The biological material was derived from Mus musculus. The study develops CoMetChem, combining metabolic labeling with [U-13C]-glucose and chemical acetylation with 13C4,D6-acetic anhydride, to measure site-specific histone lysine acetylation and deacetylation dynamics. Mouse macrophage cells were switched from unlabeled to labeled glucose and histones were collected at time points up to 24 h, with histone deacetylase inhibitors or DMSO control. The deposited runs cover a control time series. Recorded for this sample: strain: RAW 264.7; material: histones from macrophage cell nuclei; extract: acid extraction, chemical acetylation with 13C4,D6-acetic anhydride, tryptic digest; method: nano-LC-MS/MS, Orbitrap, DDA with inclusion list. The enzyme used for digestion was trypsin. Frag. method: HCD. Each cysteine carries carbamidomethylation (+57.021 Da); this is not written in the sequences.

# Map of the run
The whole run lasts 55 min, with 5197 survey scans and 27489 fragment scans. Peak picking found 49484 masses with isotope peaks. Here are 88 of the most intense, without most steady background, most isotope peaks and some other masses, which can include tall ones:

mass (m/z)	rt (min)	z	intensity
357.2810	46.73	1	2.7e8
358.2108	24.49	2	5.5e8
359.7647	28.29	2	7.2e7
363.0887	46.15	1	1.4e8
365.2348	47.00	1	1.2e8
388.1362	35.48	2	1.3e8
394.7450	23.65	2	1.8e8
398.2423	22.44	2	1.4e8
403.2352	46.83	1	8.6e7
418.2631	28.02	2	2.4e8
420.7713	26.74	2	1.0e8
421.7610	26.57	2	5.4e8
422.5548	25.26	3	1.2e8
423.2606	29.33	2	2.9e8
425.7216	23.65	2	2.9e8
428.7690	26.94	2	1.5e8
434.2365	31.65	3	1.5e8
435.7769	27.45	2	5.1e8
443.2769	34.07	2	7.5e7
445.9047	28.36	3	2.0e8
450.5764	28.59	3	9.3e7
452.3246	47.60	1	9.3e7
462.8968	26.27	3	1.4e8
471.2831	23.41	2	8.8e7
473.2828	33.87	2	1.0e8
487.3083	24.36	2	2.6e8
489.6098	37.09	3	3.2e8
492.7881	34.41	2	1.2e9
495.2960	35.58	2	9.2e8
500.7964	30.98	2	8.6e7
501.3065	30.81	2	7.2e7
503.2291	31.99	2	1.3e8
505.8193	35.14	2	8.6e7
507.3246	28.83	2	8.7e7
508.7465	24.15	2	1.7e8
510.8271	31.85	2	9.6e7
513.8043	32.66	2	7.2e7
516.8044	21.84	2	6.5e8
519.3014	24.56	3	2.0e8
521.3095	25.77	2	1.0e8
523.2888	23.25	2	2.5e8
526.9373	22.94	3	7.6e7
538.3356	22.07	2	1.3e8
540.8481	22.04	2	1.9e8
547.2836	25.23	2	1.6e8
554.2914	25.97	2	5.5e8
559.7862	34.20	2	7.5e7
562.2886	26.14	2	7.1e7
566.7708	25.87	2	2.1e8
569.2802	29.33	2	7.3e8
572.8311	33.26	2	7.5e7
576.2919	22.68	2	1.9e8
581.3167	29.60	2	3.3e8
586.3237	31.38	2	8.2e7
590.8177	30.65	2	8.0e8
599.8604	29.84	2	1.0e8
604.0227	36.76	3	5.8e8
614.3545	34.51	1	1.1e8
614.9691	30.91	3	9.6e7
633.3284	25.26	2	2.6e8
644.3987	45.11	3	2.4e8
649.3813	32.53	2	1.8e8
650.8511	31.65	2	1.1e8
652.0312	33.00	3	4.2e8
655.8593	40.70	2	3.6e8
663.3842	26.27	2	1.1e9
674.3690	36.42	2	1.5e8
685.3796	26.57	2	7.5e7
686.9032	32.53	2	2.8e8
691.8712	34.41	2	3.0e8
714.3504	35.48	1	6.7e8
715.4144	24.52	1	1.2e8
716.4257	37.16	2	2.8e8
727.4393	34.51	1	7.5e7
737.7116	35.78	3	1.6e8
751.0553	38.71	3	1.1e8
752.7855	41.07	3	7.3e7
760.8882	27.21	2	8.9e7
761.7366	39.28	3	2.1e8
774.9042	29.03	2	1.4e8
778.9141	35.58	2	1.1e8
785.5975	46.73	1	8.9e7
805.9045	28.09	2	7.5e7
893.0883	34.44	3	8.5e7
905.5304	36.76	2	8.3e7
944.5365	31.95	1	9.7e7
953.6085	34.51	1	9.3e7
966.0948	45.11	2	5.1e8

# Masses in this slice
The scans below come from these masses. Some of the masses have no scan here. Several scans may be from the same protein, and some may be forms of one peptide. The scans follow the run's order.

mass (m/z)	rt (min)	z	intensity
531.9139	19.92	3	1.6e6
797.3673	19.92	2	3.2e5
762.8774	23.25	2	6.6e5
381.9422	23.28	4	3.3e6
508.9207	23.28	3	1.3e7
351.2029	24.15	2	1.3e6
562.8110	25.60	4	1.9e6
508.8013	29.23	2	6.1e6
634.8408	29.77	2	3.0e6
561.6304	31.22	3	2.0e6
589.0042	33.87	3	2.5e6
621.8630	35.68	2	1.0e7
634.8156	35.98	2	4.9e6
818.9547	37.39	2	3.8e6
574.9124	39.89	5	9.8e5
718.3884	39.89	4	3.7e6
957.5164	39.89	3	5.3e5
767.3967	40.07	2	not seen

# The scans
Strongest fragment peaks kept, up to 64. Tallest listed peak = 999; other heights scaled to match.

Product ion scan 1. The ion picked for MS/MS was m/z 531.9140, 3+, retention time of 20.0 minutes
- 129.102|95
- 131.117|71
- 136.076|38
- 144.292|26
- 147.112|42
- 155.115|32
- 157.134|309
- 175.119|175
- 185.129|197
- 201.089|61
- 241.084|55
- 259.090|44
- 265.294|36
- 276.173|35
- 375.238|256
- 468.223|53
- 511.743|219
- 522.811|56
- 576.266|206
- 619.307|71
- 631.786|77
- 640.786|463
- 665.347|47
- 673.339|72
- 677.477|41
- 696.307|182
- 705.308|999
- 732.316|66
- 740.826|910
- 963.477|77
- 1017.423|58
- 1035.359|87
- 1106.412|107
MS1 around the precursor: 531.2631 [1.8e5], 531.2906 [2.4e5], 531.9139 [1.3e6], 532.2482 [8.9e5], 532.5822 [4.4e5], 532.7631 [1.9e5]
Annotation: 157.134 (a_2), 175.119 (y_1), 185.129 (b_2), 201.089 (internal-AE), 276.173 (y_2), 375.238 (y_3), 468.223 (y_7++), 511.743 (y_8++), 576.266 (y_9++), 619.307 (y_5), 631.786 (y_10-H2O++), 640.786 (y_10++), 696.307 (y_11-H2O++), 705.308 (y_11++), 732.316 (y_12-NH3++), 740.826 (y_12++)
Ranking: {"LAEEESCREDVTR": 0.99}

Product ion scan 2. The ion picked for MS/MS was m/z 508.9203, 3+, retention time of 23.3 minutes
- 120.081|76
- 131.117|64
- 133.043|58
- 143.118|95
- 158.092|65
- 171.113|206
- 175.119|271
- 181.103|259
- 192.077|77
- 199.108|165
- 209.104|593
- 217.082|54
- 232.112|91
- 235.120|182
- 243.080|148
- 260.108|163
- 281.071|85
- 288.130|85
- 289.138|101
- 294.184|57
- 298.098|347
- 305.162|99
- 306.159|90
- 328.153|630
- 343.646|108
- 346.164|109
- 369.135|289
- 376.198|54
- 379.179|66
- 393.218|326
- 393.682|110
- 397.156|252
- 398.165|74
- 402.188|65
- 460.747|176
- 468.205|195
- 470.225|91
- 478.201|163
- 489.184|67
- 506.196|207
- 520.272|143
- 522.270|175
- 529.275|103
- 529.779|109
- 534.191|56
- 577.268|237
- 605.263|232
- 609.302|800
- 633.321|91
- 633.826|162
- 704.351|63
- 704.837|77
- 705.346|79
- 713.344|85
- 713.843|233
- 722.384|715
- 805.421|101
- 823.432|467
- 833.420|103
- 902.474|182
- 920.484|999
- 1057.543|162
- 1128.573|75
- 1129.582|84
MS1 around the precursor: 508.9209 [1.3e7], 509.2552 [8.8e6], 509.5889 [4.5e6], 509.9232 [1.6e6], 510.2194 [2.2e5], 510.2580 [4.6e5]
Annotation: 120.081 (imm. F), 133.043 (imm. C(cam)), 158.092 (y_1-NH3), 171.113 (internal-PT-CO), 175.119 (y_1), 199.108 (internal-PT), 209.104 (internal-HA), 217.082 (internal-SE), 232.112 (a_2), 235.120 (internal-HP), 260.108 (b_2), 298.098 (internal-CH), 305.162 (y_2-NH3), 306.159 (internal-AHP), 346.164 (internal-HAH), 369.135 (internal-CHA), 376.198 (y_3-NH3), 393.218 (y_3), 402.188 (b_7++), 460.747 (y_8++), 468.205 (b_4), 506.196 (internal-CHAH), 520.272 (y_9-H2O++), 522.270 (y_4), 529.275 (y_9++), 529.779 (y_9++ 13C), 577.268 (a_5), 605.263 (b_5), 609.302 (y_5), 633.321 (y_11++), 704.837 (y_12-NH3++), 713.344 (y_12++), 722.384 (y_6), 805.421 (y_7-H2O), 823.432 (y_7), 902.474 (y_8-H2O), 920.484 (y_8), 1057.543 (y_9), 1128.573 (y_10), 1129.582 (y_10 13C)
Ranking: {"VCHAHPTLSEAFR": 0.99}

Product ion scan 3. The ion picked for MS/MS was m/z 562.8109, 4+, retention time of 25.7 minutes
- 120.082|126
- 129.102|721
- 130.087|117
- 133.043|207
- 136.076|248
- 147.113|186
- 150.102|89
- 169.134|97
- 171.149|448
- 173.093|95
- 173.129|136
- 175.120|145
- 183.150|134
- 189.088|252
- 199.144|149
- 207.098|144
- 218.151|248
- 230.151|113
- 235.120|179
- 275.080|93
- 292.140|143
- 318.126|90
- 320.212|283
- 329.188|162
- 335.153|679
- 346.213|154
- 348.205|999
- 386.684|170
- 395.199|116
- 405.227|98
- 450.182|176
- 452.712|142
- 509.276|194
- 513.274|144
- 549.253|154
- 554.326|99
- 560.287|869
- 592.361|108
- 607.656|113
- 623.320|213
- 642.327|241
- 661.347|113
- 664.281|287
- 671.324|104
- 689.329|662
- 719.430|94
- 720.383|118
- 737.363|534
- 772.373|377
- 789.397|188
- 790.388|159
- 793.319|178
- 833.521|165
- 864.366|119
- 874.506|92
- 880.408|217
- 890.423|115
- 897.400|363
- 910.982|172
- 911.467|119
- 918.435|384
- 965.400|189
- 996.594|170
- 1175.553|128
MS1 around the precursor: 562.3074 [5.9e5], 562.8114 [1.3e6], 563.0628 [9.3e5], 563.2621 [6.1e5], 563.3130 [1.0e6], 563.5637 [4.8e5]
Annotation: 133.043 (imm. C(cam)), 171.149 (a_2), 175.120 (y_1), 199.144 (b_2), 318.126 (y_2-NH3), 335.153 (y_2), 405.227 (internal-PGHI), 450.182 (y_3), 549.253 (y_4), 607.656 (y_16+++), 664.281 (y_5), 719.430 (b_7), 793.319 (y_6), 864.366 (y_7), 910.982 (y_16++), 965.400 (y_8), 1175.553 (y_10)
Ranking: {"VVTKPGHIIKPITAEDVDCR": 0.99}

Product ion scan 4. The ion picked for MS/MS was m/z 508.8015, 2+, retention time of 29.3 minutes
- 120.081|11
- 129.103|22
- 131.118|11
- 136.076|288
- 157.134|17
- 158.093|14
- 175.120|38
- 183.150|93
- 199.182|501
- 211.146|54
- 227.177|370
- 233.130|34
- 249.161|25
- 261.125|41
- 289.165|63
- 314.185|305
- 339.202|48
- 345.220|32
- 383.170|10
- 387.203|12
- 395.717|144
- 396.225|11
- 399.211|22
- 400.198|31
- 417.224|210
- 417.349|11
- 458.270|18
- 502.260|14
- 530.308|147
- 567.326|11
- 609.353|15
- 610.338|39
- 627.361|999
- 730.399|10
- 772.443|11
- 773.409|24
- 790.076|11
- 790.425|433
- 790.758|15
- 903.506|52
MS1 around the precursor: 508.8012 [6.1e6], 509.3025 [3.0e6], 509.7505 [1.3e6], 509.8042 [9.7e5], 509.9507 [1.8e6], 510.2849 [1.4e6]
Annotation: 136.076 (imm. Y), 158.093 (y_1-NH3), 175.120 (y_1), 183.150 (internal-PI-CO), 199.182 (a_2), 211.146 (internal-PI), 227.177 (b_2), 233.130 (internal-YP-CO), 261.125 (internal-YP), 289.165 (y_3), 314.185 (y_6++), 339.202 (internal-PIQ), 387.203 (y_7-NH3++), 395.717 (y_7++), 396.225 (internal-PIQG), 399.211 (y_4-H2O), 400.198 (y_4-NH3), 417.224 (y_4), 530.308 (y_5), 610.338 (y_6-NH3), 627.361 (y_6), 790.425 (y_7), 903.506 (y_8)
Ranking: {"ILYPIQGGR": 0.99}

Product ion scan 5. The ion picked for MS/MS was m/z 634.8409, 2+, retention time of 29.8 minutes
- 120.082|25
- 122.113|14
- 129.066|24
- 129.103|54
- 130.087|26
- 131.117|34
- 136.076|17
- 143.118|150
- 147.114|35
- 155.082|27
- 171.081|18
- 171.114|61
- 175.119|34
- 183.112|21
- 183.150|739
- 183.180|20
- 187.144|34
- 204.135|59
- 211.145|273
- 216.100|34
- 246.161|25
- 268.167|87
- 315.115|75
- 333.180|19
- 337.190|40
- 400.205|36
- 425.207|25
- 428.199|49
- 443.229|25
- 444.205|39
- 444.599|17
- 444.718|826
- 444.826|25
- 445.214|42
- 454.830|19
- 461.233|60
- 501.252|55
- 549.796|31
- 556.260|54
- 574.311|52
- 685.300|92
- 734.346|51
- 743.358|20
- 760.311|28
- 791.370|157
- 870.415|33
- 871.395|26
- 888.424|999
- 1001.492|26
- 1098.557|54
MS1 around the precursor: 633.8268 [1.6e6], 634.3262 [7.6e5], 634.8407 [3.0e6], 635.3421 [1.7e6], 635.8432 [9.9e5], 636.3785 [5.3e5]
Annotation: 129.103 (y_1-H2O), 130.087 (y_1-NH3), 143.118 (a_2), 147.114 (y_1), 155.082 (internal-PG), 171.114 (b_2), 183.150 (internal-PL-CO), 204.135 (y_2), 211.145 (internal-PL), 268.167 (b_3), 333.180 (y_3), 428.199 (internal-LPGC), 443.229 (y_4-H2O), 444.205 (y_4-NH3), 444.718 (y_8++), 461.233 (y_4), 501.252 (y_9++), 574.311 (y_5), 685.300 (internal-PGCIQE), 734.346 (y_6), 791.370 (y_7), 870.415 (y_8-H2O), 871.395 (y_8-NH3), 888.424 (y_8), 1001.492 (y_9), 1098.557 (y_10)
Ranking: {"AVPLPGCIQEGK": 0.99}

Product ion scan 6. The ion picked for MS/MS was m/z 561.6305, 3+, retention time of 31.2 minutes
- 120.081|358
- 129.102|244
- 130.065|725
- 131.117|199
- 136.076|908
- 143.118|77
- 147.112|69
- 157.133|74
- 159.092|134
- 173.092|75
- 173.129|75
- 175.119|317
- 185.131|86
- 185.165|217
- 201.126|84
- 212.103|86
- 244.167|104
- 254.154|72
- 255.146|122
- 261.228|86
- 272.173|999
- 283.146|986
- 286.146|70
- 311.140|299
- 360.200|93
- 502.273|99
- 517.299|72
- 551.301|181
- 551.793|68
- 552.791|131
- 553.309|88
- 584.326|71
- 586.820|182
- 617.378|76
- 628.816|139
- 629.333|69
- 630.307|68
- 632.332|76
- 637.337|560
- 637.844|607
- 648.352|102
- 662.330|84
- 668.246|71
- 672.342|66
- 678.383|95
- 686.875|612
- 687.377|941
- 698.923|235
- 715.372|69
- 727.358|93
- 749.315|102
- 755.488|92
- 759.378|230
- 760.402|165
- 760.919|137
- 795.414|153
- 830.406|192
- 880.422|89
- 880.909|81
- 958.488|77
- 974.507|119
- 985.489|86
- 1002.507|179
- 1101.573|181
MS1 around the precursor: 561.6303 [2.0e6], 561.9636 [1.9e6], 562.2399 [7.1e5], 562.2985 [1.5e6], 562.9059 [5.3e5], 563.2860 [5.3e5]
Annotation: 120.081 (imm. F), 136.076 (imm. Y), 173.092 (internal-TA), 173.129 (internal-VT-CO), 175.119 (y_1), 201.126 (internal-VT), 255.146 (y_2-NH3), 272.173 (y_2), 283.146 (a_2), 311.140 (b_2), 502.273 (b_9-H2O++), 551.301 (y_10++), 586.820 (y_11++), 628.816 (y_12-NH3++), 637.337 (y_12++), 637.844 (y_12++ 13C), 662.330 (y_6), 686.875 (y_13++), 687.377 (y_13++ 13C), 759.378 (y_7), 760.402 (y_14++), 985.489 (y_9-NH3), 1002.507 (y_9), 1101.573 (y_10)
Ranking: {"YFVTAVSRPGFGEPR": 0.99}

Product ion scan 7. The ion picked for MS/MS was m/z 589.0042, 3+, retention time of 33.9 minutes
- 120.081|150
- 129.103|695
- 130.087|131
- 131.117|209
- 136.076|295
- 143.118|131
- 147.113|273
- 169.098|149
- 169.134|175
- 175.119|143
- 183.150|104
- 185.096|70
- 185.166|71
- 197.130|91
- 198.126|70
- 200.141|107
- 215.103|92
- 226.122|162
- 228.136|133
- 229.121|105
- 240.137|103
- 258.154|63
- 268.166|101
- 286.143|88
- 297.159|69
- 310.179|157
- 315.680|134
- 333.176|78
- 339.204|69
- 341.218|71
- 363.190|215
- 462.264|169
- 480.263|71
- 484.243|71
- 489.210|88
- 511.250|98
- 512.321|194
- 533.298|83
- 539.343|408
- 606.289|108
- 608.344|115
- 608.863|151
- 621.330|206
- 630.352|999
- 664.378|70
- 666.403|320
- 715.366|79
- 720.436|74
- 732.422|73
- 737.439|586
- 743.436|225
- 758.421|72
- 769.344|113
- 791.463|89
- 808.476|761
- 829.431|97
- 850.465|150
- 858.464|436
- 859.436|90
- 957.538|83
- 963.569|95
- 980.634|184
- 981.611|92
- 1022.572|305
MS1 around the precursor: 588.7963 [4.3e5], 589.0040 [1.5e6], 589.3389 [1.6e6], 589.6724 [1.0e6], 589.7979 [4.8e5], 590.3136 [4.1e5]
Annotation: 129.103 (y_1-H2O), 130.087 (y_1-NH3), 147.113 (y_1), 169.098 (b_2-NH3), 200.141 (internal-NL-CO), 215.103 (internal-VD), 226.122 (internal-PGA), 228.136 (internal-NL), 229.121 (internal-DL), 268.166 (b_3-NH3), 286.143 (internal-AVD), 297.159 (internal-PGAA), 315.680 (y_6++), 339.204 (internal-LPGA), 363.190 (y_3), 462.264 (y_4), 484.243 (internal-PAVSE), 512.321 (b_5), 533.298 (y_5), 608.344 (b_13-NH3++), 630.352 (y_6), 666.403 (b_7), 737.439 (b_8), 743.436 (y_7), 808.476 (b_9), 858.464 (y_8), 957.538 (y_9), 1022.572 (b_11)
Ranking: {"KGVNLPGAAVDLPAVSEK": 0.99}

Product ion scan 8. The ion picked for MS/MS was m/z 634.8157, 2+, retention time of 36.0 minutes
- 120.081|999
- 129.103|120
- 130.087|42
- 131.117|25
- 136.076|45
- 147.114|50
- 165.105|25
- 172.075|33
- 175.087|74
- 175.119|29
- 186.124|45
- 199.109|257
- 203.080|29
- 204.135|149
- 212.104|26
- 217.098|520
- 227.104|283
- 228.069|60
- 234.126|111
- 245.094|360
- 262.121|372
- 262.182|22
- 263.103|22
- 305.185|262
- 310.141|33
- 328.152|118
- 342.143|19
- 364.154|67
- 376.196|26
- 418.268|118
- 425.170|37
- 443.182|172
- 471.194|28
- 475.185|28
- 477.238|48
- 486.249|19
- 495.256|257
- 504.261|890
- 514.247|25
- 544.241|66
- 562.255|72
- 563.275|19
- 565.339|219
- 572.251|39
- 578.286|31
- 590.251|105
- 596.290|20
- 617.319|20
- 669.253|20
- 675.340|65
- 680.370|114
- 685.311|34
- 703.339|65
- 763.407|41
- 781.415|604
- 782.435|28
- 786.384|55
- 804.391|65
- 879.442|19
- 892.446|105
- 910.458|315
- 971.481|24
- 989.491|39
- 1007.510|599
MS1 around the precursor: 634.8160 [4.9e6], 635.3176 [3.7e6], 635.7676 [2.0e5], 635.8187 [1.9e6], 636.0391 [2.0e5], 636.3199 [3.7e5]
Annotation: 120.081 (imm. F), 129.103 (y_1-H2O), 130.087 (y_1-NH3), 147.114 (y_1), 186.124 (y_2-H2O), 199.109 (internal-PE-CO), 204.135 (y_2), 212.104 (internal-NP), 227.104 (internal-PE), 234.126 (a_2), 245.094 (b_2-NH3), 262.121 (b_2), 263.103 (internal-DF), 305.185 (y_3), 310.141 (internal-PET-H2O), 328.152 (internal-PET), 342.143 (b_3-NH3), 364.154 (internal-TDF), 418.268 (y_4), 443.182 (internal-PETD), 471.194 (b_4-NH3), 477.238 (internal-TDFL), 495.256 (y_9-H2O++), 504.261 (y_9++), 565.339 (y_5), 590.251 (internal-PETDF), 680.370 (y_6), 703.339 (internal-PETDFL), 763.407 (y_7-H2O), 781.415 (y_7), 892.446 (y_8-H2O), 910.458 (y_8), 989.491 (y_9-H2O), 1007.510 (y_9)
Ranking: {"FNPETDFLTGK": 0.99}

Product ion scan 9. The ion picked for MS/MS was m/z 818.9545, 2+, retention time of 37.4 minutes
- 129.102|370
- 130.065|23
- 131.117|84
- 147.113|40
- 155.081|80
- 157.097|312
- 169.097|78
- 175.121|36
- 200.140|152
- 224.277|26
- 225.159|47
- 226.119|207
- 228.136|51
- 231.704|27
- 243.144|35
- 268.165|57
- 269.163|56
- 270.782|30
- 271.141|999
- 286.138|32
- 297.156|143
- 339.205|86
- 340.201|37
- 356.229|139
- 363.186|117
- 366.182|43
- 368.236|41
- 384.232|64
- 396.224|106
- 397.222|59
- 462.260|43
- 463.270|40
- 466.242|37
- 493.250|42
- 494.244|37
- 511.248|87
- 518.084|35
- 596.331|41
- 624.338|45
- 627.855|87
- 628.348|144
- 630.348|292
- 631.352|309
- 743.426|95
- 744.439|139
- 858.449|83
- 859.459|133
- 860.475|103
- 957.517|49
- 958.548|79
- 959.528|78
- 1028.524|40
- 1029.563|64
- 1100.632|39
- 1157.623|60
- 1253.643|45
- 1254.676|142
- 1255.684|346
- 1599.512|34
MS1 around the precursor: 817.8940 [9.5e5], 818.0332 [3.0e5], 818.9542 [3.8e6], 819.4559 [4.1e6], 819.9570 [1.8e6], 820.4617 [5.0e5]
Relative to scan 7, the neutral mass is about 128.10 Da lighter. The peaks in common include that scan's y_1, y_3, y_4, y_6, y_7, y_8 and y_9. Shifted by that mass: that scan's b_5 to 384.232 (b_4 here).
Annotation: 129.102 (a_2), 147.113 (y_1), 155.081 (internal-PG), 157.097 (b_2), 169.097 (internal-PA), 200.140 (internal-NL-CO), 226.119 (internal-PGA), 228.136 (internal-NL), 243.144 (a_3), 268.165 (internal-LPG), 271.141 (b_3), 286.138 (internal-AVD), 297.156 (internal-PGAA), 339.205 (internal-LPGA), 356.229 (a_4), 363.186 (y_3), 384.232 (b_4), 396.224 (internal-PGAAV), 462.260 (y_4), 463.270 (b_5-H2O), 511.248 (internal-PGAAVD), 630.348 (y_6), 743.426 (y_7), 858.449 (y_8), 957.517 (y_9), 1157.623 (b_13-H2O)
Ranking: {"GVNLPGAAVDLPAVSEK": 0.99}

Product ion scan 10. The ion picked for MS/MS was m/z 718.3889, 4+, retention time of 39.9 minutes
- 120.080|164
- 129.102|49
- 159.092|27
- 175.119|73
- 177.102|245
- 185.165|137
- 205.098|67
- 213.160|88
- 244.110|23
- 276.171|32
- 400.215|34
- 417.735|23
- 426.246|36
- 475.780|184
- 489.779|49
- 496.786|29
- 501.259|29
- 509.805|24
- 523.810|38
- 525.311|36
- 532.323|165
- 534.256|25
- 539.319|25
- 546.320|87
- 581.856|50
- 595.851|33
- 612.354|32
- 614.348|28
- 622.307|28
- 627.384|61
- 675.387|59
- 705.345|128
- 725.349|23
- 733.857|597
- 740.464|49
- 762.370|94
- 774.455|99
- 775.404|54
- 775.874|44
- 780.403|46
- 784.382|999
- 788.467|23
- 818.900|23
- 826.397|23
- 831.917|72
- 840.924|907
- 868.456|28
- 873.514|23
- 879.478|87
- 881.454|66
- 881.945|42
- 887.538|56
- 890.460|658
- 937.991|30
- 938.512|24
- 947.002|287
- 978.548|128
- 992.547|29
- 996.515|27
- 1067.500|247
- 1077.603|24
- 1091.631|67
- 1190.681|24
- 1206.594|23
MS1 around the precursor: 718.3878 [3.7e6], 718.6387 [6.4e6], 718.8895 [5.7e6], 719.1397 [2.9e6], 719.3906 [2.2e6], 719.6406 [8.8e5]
Annotation: 120.080 (imm. F), 159.092 (imm. W), 175.119 (y_1), 177.102 (a_2), 185.165 (internal-VI-CO), 205.098 (b_2), 213.160 (internal-VI), 244.110 (internal-GW), 276.171 (internal-FK), 489.779 (b_9++), 501.259 (internal-TGWR), 534.256 (y_10++), 546.320 (b_10++), 595.851 (b_11++), 622.307 (y_5), 705.345 (y_12++), 725.349 (y_13-NH3++), 733.857 (y_13++), 775.874 (y_14-NH3++), 780.403 (b_7), 784.382 (y_14++), 826.397 (y_7), 831.917 (y_15-H2O++), 840.924 (y_15++), 879.478 (b_8), 881.454 (y_16-H2O++), 881.945 (y_16-NH3++), 890.460 (y_16++), 937.991 (y_17-H2O++), 938.512 (y_25+++), 947.002 (y_17++), 978.548 (b_9), 1067.500 (y_10), 1091.631 (b_10)
Ranking: {"GFFKKGDVVIVLTGWRPGSGFTNTMR": 0.99}

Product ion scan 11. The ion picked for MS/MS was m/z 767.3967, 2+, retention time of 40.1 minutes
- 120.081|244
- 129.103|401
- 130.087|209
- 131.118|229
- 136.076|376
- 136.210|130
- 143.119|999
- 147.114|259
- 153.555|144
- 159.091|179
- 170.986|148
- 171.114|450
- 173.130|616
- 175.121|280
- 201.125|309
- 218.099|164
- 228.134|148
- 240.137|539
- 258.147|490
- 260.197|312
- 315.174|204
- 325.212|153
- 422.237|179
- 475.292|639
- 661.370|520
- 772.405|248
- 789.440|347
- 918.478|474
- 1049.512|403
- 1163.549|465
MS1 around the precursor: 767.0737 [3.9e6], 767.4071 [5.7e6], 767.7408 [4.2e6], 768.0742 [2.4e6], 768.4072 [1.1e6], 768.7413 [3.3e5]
Annotation: 129.103 (y_1-H2O), 130.087 (y_1-NH3), 143.119 (a_2), 147.114 (y_1), 159.091 (imm. W), 171.114 (b_2), 173.130 (internal-IS-CO), 201.125 (internal-IS), 228.134 (internal-LN), 240.137 (b_3-H2O), 258.147 (b_3), 260.197 (y_2), 475.292 (y_4), 661.370 (y_5), 772.405 (y_6-NH3), 789.440 (y_6), 918.478 (y_7), 1049.512 (y_8), 1163.549 (y_9)
Ranking: {"GISLNMEQWSQLK": 0.99}

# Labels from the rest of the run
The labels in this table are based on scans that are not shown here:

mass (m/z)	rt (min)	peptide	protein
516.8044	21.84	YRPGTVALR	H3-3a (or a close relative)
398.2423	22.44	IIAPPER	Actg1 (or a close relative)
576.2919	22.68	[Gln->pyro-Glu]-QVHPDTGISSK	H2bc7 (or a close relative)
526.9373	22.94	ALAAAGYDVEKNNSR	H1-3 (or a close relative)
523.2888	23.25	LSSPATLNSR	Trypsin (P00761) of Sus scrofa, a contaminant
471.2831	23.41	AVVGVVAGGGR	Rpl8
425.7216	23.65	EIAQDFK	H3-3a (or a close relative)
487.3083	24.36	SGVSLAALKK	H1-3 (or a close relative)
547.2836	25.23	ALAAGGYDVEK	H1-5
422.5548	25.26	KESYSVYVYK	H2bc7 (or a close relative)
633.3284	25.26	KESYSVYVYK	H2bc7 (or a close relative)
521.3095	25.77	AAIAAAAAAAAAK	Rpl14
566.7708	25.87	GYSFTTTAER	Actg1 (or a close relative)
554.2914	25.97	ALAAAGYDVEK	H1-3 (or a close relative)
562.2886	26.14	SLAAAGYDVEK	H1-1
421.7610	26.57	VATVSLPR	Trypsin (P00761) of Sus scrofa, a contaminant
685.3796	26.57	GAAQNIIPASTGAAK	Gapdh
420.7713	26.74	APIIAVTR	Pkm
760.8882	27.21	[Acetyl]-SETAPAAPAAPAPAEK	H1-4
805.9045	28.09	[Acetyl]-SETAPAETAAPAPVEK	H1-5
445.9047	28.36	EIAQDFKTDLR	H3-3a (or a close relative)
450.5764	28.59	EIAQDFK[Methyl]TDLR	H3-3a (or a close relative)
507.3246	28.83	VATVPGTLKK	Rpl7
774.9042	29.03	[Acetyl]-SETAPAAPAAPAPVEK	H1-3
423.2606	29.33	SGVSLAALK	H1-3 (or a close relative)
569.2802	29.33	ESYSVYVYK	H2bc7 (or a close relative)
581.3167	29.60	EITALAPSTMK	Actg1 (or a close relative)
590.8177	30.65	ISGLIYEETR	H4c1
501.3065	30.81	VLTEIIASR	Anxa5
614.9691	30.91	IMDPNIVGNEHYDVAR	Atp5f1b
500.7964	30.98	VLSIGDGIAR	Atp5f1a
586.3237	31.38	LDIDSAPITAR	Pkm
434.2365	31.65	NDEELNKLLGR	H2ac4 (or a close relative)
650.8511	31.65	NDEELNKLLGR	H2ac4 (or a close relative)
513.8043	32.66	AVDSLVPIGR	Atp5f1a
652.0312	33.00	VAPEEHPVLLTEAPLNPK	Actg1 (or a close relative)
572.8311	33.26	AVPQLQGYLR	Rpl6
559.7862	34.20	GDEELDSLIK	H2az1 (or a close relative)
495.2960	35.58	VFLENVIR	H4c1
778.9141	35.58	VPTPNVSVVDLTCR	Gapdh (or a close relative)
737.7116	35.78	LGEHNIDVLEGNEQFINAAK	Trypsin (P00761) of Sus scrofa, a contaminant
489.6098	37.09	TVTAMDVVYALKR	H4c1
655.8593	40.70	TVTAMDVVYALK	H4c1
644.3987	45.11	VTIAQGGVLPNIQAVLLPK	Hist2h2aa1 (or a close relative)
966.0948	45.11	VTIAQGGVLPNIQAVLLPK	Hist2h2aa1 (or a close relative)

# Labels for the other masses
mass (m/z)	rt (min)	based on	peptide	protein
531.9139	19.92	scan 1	LAEEESCREDVTR	Glg1
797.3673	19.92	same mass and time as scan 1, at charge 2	LAEEESCREDVTR	Glg1
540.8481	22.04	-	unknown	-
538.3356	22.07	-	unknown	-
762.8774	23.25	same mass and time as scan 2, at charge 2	VCHAHPTLSEAFR	Dld
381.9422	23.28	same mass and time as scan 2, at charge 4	VCHAHPTLSEAFR	Dld
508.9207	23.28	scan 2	VCHAHPTLSEAFR	Dld
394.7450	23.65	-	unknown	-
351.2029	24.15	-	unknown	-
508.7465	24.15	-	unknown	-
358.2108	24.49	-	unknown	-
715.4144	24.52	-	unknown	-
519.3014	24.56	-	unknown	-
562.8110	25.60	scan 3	VVTKPGHIIKPITAEDVDCR	Utp14a
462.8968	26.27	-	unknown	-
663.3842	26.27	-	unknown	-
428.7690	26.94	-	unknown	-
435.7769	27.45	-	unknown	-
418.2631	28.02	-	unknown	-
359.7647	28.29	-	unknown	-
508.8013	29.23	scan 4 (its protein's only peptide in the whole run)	ILYPIQGGR	Cd68 (rests on one peptide)
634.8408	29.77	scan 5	AVPLPGCIQEGK	Sp110 nuclear body protein (A0AAG1FCE8)
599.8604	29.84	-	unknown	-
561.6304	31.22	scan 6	YFVTAVSRPGFGEPR	H2-D1
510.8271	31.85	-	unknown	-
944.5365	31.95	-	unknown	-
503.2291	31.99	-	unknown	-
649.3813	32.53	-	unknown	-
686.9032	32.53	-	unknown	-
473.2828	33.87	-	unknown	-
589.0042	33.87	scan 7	KGVNLPGAAVDLPAVSEK	Pkm
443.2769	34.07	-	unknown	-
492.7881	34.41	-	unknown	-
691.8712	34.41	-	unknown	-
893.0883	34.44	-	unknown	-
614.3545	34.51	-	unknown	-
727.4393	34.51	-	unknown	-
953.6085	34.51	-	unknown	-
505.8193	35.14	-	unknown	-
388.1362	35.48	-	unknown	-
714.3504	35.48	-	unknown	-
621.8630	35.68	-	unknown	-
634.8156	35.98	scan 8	FNPETDFLTGK	Aco2
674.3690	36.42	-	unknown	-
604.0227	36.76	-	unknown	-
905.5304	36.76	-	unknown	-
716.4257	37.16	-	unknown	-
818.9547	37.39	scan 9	GVNLPGAAVDLPAVSEK	Pkm
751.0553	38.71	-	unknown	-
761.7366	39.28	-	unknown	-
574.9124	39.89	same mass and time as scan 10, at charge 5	GFFKKGDVVIVLTGWRPGSGFTNTMR	Pkm
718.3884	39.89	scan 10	GFFKKGDVVIVLTGWRPGSGFTNTMR	Pkm
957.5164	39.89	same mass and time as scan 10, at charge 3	GFFKKGDVVIVLTGWRPGSGFTNTMR	Pkm
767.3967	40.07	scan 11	GISLNMEQWSQLK	Sub1
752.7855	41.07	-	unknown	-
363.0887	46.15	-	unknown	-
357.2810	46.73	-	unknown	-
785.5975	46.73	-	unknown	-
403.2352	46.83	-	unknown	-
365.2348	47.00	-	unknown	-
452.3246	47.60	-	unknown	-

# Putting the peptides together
- Scans 7, 9 and 10: 3 peptides of Pyruvate kinase PKM (Pkm, P52480). These scans cover residues 207-224 and 501-526 of its 531 residues.